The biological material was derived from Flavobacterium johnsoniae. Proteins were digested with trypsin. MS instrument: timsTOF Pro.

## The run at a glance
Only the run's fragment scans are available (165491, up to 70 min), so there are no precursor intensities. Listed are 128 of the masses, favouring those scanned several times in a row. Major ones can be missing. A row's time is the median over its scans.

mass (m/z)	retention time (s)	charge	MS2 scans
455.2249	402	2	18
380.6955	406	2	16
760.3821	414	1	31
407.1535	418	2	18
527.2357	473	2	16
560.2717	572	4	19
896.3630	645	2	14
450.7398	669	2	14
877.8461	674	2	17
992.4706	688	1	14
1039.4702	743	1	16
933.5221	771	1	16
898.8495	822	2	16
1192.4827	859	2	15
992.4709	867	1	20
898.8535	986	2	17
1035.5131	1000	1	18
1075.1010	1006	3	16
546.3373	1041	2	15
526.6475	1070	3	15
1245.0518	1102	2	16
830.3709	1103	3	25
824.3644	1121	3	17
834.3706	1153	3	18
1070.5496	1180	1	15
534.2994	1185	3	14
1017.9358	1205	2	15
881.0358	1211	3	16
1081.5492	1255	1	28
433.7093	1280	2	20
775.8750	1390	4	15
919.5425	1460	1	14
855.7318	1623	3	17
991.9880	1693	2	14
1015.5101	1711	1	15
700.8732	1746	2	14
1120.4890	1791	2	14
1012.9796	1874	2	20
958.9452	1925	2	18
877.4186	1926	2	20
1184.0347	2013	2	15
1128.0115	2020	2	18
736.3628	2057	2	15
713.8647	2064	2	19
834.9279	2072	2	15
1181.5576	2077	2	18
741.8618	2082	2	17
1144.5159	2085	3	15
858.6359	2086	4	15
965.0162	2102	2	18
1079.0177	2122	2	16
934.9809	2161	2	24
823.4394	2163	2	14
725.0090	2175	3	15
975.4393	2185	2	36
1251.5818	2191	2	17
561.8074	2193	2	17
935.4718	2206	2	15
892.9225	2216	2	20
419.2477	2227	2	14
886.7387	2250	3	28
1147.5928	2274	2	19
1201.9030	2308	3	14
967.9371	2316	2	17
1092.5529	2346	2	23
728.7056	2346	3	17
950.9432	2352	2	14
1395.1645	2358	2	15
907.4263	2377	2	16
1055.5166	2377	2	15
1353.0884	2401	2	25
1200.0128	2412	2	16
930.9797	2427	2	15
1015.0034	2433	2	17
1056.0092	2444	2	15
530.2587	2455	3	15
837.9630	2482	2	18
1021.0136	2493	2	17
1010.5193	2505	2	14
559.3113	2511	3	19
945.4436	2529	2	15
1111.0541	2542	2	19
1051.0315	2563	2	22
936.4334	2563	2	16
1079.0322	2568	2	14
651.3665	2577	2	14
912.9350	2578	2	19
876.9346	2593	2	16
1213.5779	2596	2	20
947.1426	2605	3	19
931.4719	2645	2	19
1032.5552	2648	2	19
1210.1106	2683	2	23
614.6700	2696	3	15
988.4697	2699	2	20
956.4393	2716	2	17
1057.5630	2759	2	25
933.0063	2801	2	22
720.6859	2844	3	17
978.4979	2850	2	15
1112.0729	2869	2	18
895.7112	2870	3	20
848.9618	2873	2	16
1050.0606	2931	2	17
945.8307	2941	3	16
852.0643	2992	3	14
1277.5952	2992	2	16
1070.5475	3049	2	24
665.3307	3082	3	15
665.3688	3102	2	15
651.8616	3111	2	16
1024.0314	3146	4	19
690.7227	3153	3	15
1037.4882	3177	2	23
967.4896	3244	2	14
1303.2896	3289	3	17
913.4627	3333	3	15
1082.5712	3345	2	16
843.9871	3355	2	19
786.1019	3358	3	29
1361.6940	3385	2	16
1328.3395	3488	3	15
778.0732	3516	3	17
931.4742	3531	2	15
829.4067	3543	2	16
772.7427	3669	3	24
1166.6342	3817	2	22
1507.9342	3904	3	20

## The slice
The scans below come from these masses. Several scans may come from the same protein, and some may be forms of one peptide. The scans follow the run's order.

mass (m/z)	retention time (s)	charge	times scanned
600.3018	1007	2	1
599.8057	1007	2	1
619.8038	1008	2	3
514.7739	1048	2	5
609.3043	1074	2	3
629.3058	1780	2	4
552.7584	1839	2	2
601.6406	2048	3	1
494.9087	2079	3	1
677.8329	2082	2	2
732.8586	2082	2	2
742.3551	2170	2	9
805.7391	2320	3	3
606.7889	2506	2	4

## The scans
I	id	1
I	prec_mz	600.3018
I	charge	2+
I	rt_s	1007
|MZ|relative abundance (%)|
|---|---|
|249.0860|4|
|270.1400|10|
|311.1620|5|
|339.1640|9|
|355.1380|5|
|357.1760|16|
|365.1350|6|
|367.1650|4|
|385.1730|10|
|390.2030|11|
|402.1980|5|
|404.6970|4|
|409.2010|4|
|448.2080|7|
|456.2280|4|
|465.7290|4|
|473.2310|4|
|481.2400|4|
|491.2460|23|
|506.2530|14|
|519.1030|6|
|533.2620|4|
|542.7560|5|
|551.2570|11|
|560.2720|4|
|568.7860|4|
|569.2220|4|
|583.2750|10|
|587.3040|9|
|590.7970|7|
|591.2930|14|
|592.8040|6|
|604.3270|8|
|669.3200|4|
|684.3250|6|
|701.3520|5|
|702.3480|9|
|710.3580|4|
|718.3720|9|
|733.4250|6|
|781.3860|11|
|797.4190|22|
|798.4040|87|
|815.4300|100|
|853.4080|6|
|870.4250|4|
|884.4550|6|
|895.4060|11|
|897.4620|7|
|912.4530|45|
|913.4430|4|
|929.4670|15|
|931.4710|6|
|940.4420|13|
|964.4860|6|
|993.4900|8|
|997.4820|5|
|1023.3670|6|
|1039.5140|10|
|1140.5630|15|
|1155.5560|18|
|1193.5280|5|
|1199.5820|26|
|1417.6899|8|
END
Identified fragments: 390.2030 -> y3 +NEK, 491.2460 -> y4 +T, 604.3270 -> y5 +L, 718.3720 -> y6 +N, 815.4300 -> y7 +P, 912.4530 -> y8 +N(-nh3), 506.2530 -> y9^2 +V, 385.1730 -> b4, 473.2310 -> y4-18, 587.3040 -> y5-17, 701.3520 -> y6-17, 797.4190 -> y7-18, 798.4040 -> y7-17, 895.4060 -> y8-17, 448.2080 -> y8-17^2, 993.4900 -> y9-18, 270.1400 -> b3-18, 367.1650 -> b4-18, 357.1760 -> a4, 591.2930 -> parent-18^2, 669.3200 -> int(PNLTNE)
First choice: STVN(-nh3)PNLTNEK [weak]; else STVNPN(-nh3)LTNEK [very weak]
The fragments leave the site open.
Source protein: SusC-like TonB-dependent receptor (Fjoh_0736, A5FLZ8), if the peptide is right

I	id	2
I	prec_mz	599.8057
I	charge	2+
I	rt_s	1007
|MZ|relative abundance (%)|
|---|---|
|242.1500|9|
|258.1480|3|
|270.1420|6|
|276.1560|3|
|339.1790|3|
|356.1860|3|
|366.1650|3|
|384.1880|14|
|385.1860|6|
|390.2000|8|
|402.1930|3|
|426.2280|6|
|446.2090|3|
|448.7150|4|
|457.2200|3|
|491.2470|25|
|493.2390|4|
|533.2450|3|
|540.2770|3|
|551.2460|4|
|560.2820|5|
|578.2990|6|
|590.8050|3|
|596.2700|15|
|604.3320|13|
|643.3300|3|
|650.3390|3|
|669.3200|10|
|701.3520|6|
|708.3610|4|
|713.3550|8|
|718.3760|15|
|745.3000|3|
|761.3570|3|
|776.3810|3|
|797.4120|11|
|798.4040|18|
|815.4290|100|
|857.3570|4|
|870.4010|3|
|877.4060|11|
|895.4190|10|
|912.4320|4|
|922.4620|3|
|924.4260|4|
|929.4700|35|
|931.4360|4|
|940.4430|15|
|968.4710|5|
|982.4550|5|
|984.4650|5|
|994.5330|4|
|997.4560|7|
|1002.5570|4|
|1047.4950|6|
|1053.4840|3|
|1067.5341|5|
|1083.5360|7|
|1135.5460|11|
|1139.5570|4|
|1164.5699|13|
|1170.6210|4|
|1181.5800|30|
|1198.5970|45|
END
Identified fragments: 276.1560 -> y2 +EK, 390.2000 -> y3 +N, 491.2470 -> y4 +T, 604.3320 -> y5 +L, 718.3760 -> y6 +N, 815.4290 -> y7 +P, 929.4700 -> y8 +N, 270.1420 -> b3 +ST(-h2o)V, 384.1880 -> b4 +N, 708.3610 -> b7 +PNL, 258.1480 -> y2-18, 701.3520 -> y6-17, 797.4120 -> y7-18, 798.4040 -> y7-17, 242.1500 -> a3, 590.8050 -> parent-18^2, 540.2770 -> int(PNLTN), 669.3200 -> int(PNLTNE)
First choice: ST(-h2o)VNPNLTNEK [weak]; else S(-h2o)TVNPNLTNEK [weak]
The fragments leave the site open.
Source protein: SusC-like TonB-dependent receptor (Fjoh_0736, A5FLZ8)

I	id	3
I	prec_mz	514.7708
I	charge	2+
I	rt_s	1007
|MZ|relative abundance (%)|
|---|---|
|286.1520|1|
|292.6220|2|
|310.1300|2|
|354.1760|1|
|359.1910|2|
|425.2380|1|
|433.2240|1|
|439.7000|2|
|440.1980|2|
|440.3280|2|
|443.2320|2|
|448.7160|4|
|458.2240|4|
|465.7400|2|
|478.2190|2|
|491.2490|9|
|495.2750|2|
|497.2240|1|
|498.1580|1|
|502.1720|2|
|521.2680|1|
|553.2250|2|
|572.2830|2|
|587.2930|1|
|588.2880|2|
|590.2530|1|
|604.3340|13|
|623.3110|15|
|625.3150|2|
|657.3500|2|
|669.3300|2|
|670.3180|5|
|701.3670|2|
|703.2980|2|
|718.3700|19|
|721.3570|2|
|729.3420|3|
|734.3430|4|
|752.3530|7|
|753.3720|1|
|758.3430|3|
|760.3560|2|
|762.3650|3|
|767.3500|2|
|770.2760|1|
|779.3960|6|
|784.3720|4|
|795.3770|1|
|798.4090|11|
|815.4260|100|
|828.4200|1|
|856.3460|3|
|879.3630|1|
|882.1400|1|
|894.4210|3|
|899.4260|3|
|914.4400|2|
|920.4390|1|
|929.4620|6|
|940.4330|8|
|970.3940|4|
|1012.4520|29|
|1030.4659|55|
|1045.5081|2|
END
Identified fragments: 491.2490 -> y4, 604.3340 -> y5 +L, 718.3700 -> y6 +N, 815.4260 -> y7 +P, 929.4620 -> y8 +N, 587.2930 -> y5-17, 798.4090 -> y7-17, 521.2680 -> b5-17, 458.2240 -> int(LTNE)
First choice: VNPNLTNEK [very strong]
Source protein: SusC-like TonB-dependent receptor (Fjoh_0736, A5FLZ8)

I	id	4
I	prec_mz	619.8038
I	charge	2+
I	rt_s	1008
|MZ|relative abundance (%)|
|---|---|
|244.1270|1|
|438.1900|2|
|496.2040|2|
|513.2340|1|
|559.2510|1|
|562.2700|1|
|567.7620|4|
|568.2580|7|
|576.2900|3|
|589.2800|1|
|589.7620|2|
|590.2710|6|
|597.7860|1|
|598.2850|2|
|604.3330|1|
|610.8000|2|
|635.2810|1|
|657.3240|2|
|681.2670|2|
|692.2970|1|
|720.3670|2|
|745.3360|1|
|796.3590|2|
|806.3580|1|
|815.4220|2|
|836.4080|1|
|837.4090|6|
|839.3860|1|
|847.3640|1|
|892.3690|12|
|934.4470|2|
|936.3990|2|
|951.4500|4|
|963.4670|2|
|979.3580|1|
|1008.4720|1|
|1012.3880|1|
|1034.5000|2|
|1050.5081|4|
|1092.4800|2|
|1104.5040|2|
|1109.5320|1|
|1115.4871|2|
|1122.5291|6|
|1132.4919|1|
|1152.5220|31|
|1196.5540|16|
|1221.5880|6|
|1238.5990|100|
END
Identified fragments: none made
First choice: no peptide assigned

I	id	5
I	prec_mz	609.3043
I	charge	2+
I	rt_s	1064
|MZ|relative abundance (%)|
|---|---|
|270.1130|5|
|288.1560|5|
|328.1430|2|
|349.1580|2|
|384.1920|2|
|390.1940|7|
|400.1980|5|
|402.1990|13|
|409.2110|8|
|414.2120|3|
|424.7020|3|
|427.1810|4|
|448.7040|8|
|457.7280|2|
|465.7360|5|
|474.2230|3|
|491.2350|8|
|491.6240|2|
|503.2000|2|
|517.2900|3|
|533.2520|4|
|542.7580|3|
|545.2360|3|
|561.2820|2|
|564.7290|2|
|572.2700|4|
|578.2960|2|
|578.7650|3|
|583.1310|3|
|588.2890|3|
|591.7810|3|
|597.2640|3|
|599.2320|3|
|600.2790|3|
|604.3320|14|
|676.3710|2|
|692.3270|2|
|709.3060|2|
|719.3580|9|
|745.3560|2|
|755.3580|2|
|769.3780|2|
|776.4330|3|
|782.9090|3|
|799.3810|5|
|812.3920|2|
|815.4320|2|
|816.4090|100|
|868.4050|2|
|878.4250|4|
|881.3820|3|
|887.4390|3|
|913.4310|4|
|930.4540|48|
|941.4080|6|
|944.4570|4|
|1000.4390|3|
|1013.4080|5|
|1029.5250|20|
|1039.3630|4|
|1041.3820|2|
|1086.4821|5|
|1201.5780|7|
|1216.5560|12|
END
Identified fragments: 604.3320 -> y5, 719.3580 -> y6 +N(deam), 816.4090 -> y7 +P, 930.4540 -> y8 +N, 465.7360 -> y8^2, 1029.5250 -> y9 +V, 288.1560 -> b3 +STV, 402.1990 -> b4 +N, 474.2230 -> y4-17, 799.3810 -> y7-17, 400.1980 -> y7-17^2, 913.4310 -> y8-17, 384.1920 -> b4-18
First choice: STVNPN(deam)LTNEK [very strong]
Source protein: SusC-like TonB-dependent receptor (Fjoh_0736, A5FLZ8)

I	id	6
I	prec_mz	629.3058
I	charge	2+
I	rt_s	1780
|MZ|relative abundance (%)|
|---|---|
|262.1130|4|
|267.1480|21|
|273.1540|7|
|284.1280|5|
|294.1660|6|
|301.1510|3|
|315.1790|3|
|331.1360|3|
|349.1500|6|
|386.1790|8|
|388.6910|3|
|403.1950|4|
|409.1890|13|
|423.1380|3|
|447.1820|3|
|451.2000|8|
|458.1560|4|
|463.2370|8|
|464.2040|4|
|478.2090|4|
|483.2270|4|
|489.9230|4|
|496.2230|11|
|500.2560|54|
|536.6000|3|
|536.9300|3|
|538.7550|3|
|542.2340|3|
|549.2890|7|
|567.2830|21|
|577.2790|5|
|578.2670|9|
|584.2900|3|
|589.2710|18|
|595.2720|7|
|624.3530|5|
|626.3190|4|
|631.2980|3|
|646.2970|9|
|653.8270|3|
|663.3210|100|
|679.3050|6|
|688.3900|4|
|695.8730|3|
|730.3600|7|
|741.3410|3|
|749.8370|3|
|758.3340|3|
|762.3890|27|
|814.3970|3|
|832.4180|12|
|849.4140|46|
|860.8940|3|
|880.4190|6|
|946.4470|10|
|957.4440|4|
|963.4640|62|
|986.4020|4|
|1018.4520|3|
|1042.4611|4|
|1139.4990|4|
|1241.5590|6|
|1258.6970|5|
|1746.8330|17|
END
Identified fragments: 500.2560 -> y4, 663.3210 -> y5 +Y, 762.3890 -> y6 +V, 849.4140 -> y7 +S, 963.4640 -> y8 +N, 409.1890 -> b3 +FFN, 496.2230 -> b4 +S, 386.1790 -> y3-17, 483.2270 -> y4-17, 646.2970 -> y5-17, 946.4470 -> y8-17, 478.2090 -> b4-18, 577.2790 -> b5-18, 578.2670 -> b5-17, 267.1480 -> a2, 301.1510 -> int(NSV), 349.1500 -> int(FNS)
First choice: FFNSVYPNNR [very strong]
Source protein: SusC-like TonB-dependent receptor (Fjoh_0736, A5FLZ8)

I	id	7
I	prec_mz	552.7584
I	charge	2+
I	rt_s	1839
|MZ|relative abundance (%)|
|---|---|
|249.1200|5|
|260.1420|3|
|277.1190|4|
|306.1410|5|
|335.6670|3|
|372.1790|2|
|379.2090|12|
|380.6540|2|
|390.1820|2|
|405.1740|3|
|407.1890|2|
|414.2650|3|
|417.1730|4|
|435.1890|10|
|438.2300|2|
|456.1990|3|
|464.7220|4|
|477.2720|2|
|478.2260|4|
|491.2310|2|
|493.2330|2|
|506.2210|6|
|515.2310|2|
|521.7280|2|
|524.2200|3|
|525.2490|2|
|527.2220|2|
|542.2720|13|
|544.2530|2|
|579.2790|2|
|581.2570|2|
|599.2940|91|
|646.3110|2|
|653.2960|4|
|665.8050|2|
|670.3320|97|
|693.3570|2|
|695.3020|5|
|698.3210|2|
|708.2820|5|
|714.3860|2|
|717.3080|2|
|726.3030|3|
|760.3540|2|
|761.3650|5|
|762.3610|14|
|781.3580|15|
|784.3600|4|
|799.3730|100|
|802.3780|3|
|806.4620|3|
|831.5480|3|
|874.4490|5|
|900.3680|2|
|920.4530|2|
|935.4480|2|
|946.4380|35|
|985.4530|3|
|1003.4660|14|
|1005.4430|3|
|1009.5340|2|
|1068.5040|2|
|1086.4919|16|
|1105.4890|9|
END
Identified fragments: 379.2090 -> y3 +GFR, 542.2720 -> y4 +Y, 599.2940 -> y5 +G, 670.3320 -> y6 +A, 335.6670 -> y6^2, 799.3730 -> y7 +E, 946.4380 -> y8 +F, 1003.4660 -> y9 +G, 306.1410 -> b3 +TGF, 435.1890 -> b4 +E, 506.2210 -> b5 +A, 726.3030 -> b7 +GY, 525.2490 -> y4-17, 653.2960 -> y6-17, 781.3580 -> y7-18, 464.7220 -> y8-18^2, 985.4530 -> y9-18, 493.2330 -> y9-18^2, 417.1730 -> b4-18, 407.1890 -> a4, 478.2260 -> a5, 544.2530 -> parent-17^2, 277.1190 -> int(FE), 405.1740 -> int(GFEA)
First choice: TGFEAGYGFR [very strong]
Source protein: SusC-like TonB-dependent receptor (Fjoh_0736, A5FLZ8)

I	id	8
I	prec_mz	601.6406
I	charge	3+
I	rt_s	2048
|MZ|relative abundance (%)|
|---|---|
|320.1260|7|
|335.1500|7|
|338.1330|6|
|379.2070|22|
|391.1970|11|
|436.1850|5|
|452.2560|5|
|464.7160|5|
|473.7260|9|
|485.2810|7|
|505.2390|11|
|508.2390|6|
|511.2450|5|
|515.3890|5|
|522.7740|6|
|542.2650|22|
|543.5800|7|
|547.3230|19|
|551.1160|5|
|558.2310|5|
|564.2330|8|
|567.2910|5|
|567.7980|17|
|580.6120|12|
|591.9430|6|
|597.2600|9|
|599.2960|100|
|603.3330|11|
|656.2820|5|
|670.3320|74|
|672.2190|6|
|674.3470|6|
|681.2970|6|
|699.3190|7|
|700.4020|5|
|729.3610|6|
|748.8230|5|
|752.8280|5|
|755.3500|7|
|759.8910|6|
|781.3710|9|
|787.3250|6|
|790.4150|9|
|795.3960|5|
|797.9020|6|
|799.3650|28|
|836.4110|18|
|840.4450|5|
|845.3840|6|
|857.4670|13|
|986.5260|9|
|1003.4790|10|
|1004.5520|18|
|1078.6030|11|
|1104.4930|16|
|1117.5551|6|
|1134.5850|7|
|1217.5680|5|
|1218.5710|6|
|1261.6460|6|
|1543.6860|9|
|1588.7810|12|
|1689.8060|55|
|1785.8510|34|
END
Relative to scan 7, the neutral mass is about 698.40 Da heavier. The peaks in common include scan 7's y3, y4, y5, y6, y7 and y9. Moved by the same mass: that scan's b3 to 1004.5520 (b9 here).
Identified fragments: 379.2070 -> y3 +GFR, 542.2650 -> y4 +Y, 599.2960 -> y5 +G, 670.3320 -> y6 +A, 799.3650 -> y7 +E, 473.7260 -> y8^2 +F, 1003.4790 -> y9 +G, 1104.4930 -> y10 +T, 1588.7810 -> y14, 1689.8060 -> y15 +T, 857.4670 -> b8, 1004.5520 -> b9 +F, 567.2910 -> b10^2 +E, 1261.6460 -> b12 +AG, 781.3710 -> y7-18, 464.7160 -> y8-18^2, 729.3610 -> y13-17^2, 836.4110 -> y15-18^2, 840.4450 -> b8-17, 986.5260 -> b9-18
First choice: LTNEKITGFEAGYGFR [very strong]
Source protein: SusC-like TonB-dependent receptor (Fjoh_0736, A5FLZ8)

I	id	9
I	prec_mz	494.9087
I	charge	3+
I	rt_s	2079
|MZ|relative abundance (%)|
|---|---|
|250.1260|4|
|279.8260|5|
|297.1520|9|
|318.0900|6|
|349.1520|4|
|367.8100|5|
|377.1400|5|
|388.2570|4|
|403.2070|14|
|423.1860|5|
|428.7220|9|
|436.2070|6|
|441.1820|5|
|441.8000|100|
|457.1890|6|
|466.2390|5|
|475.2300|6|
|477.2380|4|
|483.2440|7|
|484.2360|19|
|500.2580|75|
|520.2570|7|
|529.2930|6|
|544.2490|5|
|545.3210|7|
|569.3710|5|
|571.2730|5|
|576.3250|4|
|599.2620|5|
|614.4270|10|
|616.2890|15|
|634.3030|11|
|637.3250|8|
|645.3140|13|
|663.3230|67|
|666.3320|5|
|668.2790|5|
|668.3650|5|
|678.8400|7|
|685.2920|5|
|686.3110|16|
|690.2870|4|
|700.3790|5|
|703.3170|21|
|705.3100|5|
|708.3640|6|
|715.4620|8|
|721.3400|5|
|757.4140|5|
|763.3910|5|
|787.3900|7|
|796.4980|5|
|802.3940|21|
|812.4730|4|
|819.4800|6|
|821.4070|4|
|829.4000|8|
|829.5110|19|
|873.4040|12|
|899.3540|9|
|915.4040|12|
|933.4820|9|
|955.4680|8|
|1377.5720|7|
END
Against scan 6, this peptide measures about 225.11 Da heavier. Recurring here: scan 6's y4 and y5. Moved by the same mass: scan 6's b3 to 634.3030 (b5 here), b4 to 721.3400 (b6 here).
Identified fragments: 403.2070 -> y3 +NNR, 500.2580 -> y4 +P, 663.3230 -> y5 +Y, 520.2570 -> b4, 634.3030 -> b5 +N, 721.3400 -> b6 +S, 616.2890 -> b5-18, 703.3170 -> b6-18, 802.3940 -> b7-18, 349.1520 -> int(FNS)
First choice: QPFFNSVYPNNR [very strong]
Source protein: SusC-like TonB-dependent receptor (Fjoh_0736, A5FLZ8)

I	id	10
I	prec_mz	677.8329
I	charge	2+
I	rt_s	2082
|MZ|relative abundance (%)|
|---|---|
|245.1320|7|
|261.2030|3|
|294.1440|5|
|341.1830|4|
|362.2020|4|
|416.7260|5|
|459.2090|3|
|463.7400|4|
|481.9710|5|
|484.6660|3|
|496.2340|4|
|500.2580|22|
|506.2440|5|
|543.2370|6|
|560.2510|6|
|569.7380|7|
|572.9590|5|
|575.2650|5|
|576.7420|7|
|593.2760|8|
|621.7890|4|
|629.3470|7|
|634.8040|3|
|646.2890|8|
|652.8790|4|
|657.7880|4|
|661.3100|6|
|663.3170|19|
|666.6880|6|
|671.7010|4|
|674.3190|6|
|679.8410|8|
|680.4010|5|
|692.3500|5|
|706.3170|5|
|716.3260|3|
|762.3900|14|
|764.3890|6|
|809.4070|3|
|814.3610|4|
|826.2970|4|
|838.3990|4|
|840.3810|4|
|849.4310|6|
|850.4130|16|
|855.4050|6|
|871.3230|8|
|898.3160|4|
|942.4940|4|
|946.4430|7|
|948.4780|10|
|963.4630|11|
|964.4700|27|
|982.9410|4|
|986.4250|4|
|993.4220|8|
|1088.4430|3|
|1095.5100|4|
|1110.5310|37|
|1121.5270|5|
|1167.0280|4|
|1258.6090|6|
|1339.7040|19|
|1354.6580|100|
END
Against scan 6, the neutral mass is about 97.05 Da heavier. Shared peaks include that scan's y4, y5, y6, y7 and y8. Shifted by that mass: scan 6's b3 to 506.2440 (b4 here), b4 to 593.2760 (b5 here).
Identified fragments: 500.2580 -> y4, 663.3170 -> y5 +Y, 762.3900 -> y6 +V, 849.4310 -> y7 +S, 963.4630 -> y8 +N, 1110.5310 -> y9 +F, 245.1320 -> b2 +PF, 506.2440 -> b4 +FN, 593.2760 -> b5 +S, 692.3500 -> b6 +V, 855.4050 -> b7 +Y, 646.2890 -> y5-17, 946.4430 -> y8-17, 575.2650 -> b5-18, 674.3190 -> b6-18, 1354.6580 -> parent
First choice: PFFNSVYPNNR [very strong]
Source protein: SusC-like TonB-dependent receptor (Fjoh_0736, A5FLZ8)

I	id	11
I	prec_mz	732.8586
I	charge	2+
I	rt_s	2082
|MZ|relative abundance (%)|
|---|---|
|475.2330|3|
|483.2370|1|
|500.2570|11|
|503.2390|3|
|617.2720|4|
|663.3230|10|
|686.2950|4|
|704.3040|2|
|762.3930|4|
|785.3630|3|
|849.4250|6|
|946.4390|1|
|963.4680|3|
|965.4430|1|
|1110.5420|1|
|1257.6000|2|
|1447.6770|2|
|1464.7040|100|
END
Identified fragments: none made
First choice: not identified

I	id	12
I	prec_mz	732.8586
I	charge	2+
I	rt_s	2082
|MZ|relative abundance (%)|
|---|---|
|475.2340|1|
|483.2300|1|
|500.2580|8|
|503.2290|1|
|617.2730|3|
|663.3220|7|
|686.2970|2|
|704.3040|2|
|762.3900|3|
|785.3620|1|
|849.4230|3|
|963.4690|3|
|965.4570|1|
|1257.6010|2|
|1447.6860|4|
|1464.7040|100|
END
Identified fragments: none made
First choice: unassigned

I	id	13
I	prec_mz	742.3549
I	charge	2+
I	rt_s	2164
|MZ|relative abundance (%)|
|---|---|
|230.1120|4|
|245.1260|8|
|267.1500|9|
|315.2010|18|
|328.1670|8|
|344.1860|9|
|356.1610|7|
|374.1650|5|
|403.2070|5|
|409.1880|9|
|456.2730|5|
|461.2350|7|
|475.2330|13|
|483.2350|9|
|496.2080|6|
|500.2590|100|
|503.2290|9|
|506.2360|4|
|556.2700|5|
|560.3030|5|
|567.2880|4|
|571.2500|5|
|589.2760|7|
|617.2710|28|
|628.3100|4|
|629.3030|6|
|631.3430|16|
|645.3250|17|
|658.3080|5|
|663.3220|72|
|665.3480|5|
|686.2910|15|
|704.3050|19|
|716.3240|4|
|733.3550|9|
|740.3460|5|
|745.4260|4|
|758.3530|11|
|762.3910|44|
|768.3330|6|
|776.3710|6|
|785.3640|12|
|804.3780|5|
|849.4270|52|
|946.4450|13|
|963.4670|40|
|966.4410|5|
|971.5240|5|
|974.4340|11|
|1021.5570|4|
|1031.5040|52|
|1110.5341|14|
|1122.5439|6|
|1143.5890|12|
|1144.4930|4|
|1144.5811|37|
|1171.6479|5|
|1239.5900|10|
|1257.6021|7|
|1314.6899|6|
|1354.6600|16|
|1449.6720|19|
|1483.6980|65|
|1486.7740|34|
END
Relative to scan 9, this peptide measures about 0.99 Da heavier. The peaks in common include scan 9's y3, y4 and y5.
Identified fragments: 403.2070 -> y3 +NNR, 500.2590 -> y4 +P, 663.3220 -> y5 +Y, 762.3910 -> y6 +V, 849.4270 -> y7 +S, 963.4670 -> y8 +N, 1110.5341 -> y9 +F, 1257.6021 -> y10 +F, 629.3030 -> y10^2, 1354.6600 -> y11 +P, 483.2350 -> y4-17, 946.4450 -> y8-17, 1239.5900 -> y10-18, 356.1610 -> b3-18, 503.2290 -> b4-18, 617.2710 -> b5-18, 704.3050 -> b6-18, 966.4410 -> b8-18, 733.3550 -> parent-18^2, 1483.6980 -> parent, 409.1880 -> int(FFN)
First choice: Q(deam)PFFNSVYPNNR [strong]; else QPFFNSVYPNNR selected as M+1 [very weak]
A deamidated peptide is hard to tell from a heavier isotope of the unmodified one.
Source protein: SusC-like TonB-dependent receptor (Fjoh_0736, A5FLZ8)

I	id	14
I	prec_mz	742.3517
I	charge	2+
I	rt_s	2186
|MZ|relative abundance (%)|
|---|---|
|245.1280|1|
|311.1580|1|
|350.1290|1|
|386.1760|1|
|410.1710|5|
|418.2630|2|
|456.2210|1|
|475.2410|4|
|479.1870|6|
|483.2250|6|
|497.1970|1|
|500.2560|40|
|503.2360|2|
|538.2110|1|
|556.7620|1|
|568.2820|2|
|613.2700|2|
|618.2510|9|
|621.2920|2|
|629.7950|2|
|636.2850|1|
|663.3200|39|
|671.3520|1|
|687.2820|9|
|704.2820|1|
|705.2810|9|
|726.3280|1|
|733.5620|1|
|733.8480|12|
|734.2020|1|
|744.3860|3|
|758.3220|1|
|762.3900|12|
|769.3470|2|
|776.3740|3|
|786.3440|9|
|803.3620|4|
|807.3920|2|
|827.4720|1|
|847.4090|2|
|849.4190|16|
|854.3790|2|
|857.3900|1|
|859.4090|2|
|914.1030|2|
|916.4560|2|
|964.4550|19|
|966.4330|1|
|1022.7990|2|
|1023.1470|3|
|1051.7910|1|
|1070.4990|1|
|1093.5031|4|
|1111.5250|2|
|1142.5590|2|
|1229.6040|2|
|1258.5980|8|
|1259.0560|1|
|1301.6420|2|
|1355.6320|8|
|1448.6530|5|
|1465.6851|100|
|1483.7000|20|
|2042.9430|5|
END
Same precursor as scan 13 and at about the same time. A modification may sit on another residue here, which would move the fragments between the two sites. The peaks in common include scan 13's y4, y5, y6 and y7.
Identified fragments: 500.2560 -> y4, 663.3200 -> y5 +Y, 762.3900 -> y6 +V, 849.4190 -> y7 +S, 964.4550 -> y8 +N(deam), 1111.5250 -> y9 +F, 1258.5980 -> y10 +F, 629.7950 -> y10^2, 1355.6320 -> y11 +P, 386.1760 -> y3-17, 483.2250 -> y4-17, 1093.5031 -> y9-18, 621.2920 -> y10-17^2, 503.2360 -> b4-17, 618.2510 -> b5-17, 705.2810 -> b6-17, 803.3620 -> b7-18, 966.4330 -> b8-18, 733.8480 -> parent-17^2, 1483.7000 -> parent, 245.1280 -> int(PF), 410.1710 -> int(FFN(deam))
First choice: QPFFN(deam)SVYPNNR [very strong]
Source protein: SusC-like TonB-dependent receptor (Fjoh_0736, A5FLZ8)

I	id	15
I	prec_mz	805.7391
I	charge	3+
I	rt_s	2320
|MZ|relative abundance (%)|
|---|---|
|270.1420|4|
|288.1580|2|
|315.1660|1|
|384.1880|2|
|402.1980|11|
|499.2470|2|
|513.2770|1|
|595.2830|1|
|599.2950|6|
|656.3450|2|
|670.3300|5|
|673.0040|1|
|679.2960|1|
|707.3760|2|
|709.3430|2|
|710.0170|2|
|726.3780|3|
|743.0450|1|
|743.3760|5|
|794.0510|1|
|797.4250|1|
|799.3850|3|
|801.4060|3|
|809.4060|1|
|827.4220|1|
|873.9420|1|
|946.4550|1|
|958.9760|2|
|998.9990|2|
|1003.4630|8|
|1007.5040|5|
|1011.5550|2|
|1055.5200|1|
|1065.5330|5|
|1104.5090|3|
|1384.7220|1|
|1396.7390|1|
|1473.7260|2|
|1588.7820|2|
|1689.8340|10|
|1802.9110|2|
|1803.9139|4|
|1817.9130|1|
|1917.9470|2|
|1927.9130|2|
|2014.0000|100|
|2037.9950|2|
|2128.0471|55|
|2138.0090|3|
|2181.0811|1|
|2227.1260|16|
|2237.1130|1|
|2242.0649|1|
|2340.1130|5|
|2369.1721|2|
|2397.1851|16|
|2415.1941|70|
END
Compared with scan 8, the neutral mass is about 612.30 Da heavier. Shared peaks include that scan's y5, y6, y9, y10, y14 and y15.
Identified fragments: 599.2950 -> y5, 670.3300 -> y6 +A, 799.3850 -> y7 +E, 946.4550 -> y8 +F, 1003.4630 -> y9 +G, 1104.5090 -> y10 +T, 1588.7820 -> y14, 1689.8340 -> y15 +T, 1802.9110 -> y16 +L, 958.9760 -> y17^2 +N, 2014.0000 -> y18 +P, 1007.5040 -> y18^2, 2128.0471 -> y19 +N, 710.0170 -> y19^3, 2227.1260 -> y20 +V, 743.0450 -> y20^3, 288.1580 -> b3 +STV, 402.1980 -> b4 +N, 499.2470 -> b5 +P, 726.3780 -> b7 +NL, 827.4220 -> b8 +T, 656.3450 -> b12^2, 998.9990 -> y18-17^2, 1055.5200 -> y19-18^2, 270.1420 -> b3-18, 384.1880 -> b4-18, 595.2830 -> b6-18, 709.3430 -> b7-17, 809.4060 -> b8-18, 2415.1941 -> parent, 315.1660 -> int(TVN)
First choice: STVNPNLTNEKITGFEAGYGFR [very strong]
Source protein: SusC-like TonB-dependent receptor (Fjoh_0736, A5FLZ8)

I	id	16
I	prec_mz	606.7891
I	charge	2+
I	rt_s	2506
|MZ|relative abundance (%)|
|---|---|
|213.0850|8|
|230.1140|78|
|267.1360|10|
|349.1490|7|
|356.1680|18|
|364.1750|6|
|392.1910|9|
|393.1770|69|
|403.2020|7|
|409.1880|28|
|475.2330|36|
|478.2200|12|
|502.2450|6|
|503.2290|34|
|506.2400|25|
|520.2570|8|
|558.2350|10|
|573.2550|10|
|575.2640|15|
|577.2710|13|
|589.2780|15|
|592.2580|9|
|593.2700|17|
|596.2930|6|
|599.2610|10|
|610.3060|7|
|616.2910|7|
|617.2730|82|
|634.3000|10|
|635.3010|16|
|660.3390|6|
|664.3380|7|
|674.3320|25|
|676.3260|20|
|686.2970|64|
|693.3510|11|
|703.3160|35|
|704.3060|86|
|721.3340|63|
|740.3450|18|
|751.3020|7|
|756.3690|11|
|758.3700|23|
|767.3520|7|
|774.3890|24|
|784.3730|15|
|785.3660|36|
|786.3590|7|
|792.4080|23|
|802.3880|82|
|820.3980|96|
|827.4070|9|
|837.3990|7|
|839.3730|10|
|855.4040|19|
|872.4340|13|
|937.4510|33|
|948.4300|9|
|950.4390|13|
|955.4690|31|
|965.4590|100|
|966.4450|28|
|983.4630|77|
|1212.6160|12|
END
Against scan 9, this peptide measures about 270.14 Da lighter. Shared peaks include that scan's b4, b5 and b6. Moved by the same mass: that scan's y4 to 230.1140 (y2 here), y5 to 393.1770 (y3 here).
Identified fragments: 230.1140 -> y2 +PN, 393.1770 -> y3 +Y, 520.2570 -> b4, 634.3000 -> b5 +N, 721.3340 -> b6 +S, 820.3980 -> b7 +V, 983.4630 -> b8 +Y, 213.0850 -> y2-17, 502.2450 -> b4-18, 503.2290 -> b4-17, 616.2910 -> b5-18, 617.2730 -> b5-17, 703.3160 -> b6-18, 704.3060 -> b6-17, 802.3880 -> b7-18, 965.4590 -> b8-18, 966.4450 -> b8-17, 792.4080 -> a7, 955.4690 -> a8, 349.1490 -> int(FNS), 409.1880 -> int(FFN), 506.2400 -> int(PFFN), 593.2700 -> int(PFFNS)
First choice: QPFFNSVYPN [very strong]
Source protein: SusC-like TonB-dependent receptor (Fjoh_0736, A5FLZ8)

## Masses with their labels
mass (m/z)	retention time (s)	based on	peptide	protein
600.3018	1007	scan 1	STVN(-nh3)PNLTNEK (uncertain)	SusC-like TonB-dependent receptor (A5FLZ8), if the peptide is right
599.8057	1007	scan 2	ST(-h2o)VNPNLTNEK (site uncertain)	SusC-like TonB-dependent receptor (A5FLZ8)
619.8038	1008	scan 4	unknown	-
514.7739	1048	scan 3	VNPNLTNEK	SusC-like TonB-dependent receptor (A5FLZ8)
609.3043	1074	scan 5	STVNPN(deam)LTNEK	SusC-like TonB-dependent receptor (A5FLZ8)
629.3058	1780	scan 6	FFNSVYPNNR	SusC-like TonB-dependent receptor (A5FLZ8)
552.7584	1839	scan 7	TGFEAGYGFR	SusC-like TonB-dependent receptor (A5FLZ8)
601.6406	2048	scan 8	LTNEKITGFEAGYGFR	SusC-like TonB-dependent receptor (A5FLZ8)
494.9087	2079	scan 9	QPFFNSVYPNNR	SusC-like TonB-dependent receptor (A5FLZ8)
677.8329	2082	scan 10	PFFNSVYPNNR	SusC-like TonB-dependent receptor (A5FLZ8)
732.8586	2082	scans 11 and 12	unknown	-
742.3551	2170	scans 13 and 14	QPFFN(deam)SVYPNNR	SusC-like TonB-dependent receptor (A5FLZ8)
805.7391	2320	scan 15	STVNPNLTNEKITGFEAGYGFR	SusC-like TonB-dependent receptor (A5FLZ8)
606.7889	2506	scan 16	QPFFNSVYPN	SusC-like TonB-dependent receptor (A5FLZ8)

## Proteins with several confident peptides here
- Scans 2, 3, 5, 6, 7, 8, 9, 10, 13, 14, 15 and 16: 9 peptides of SusC-like TonB-dependent receptor (Fjoh_0736, A5FLZ8). These scans cover residues 656-689 of its 942 residues. Scan 1 may belong here too.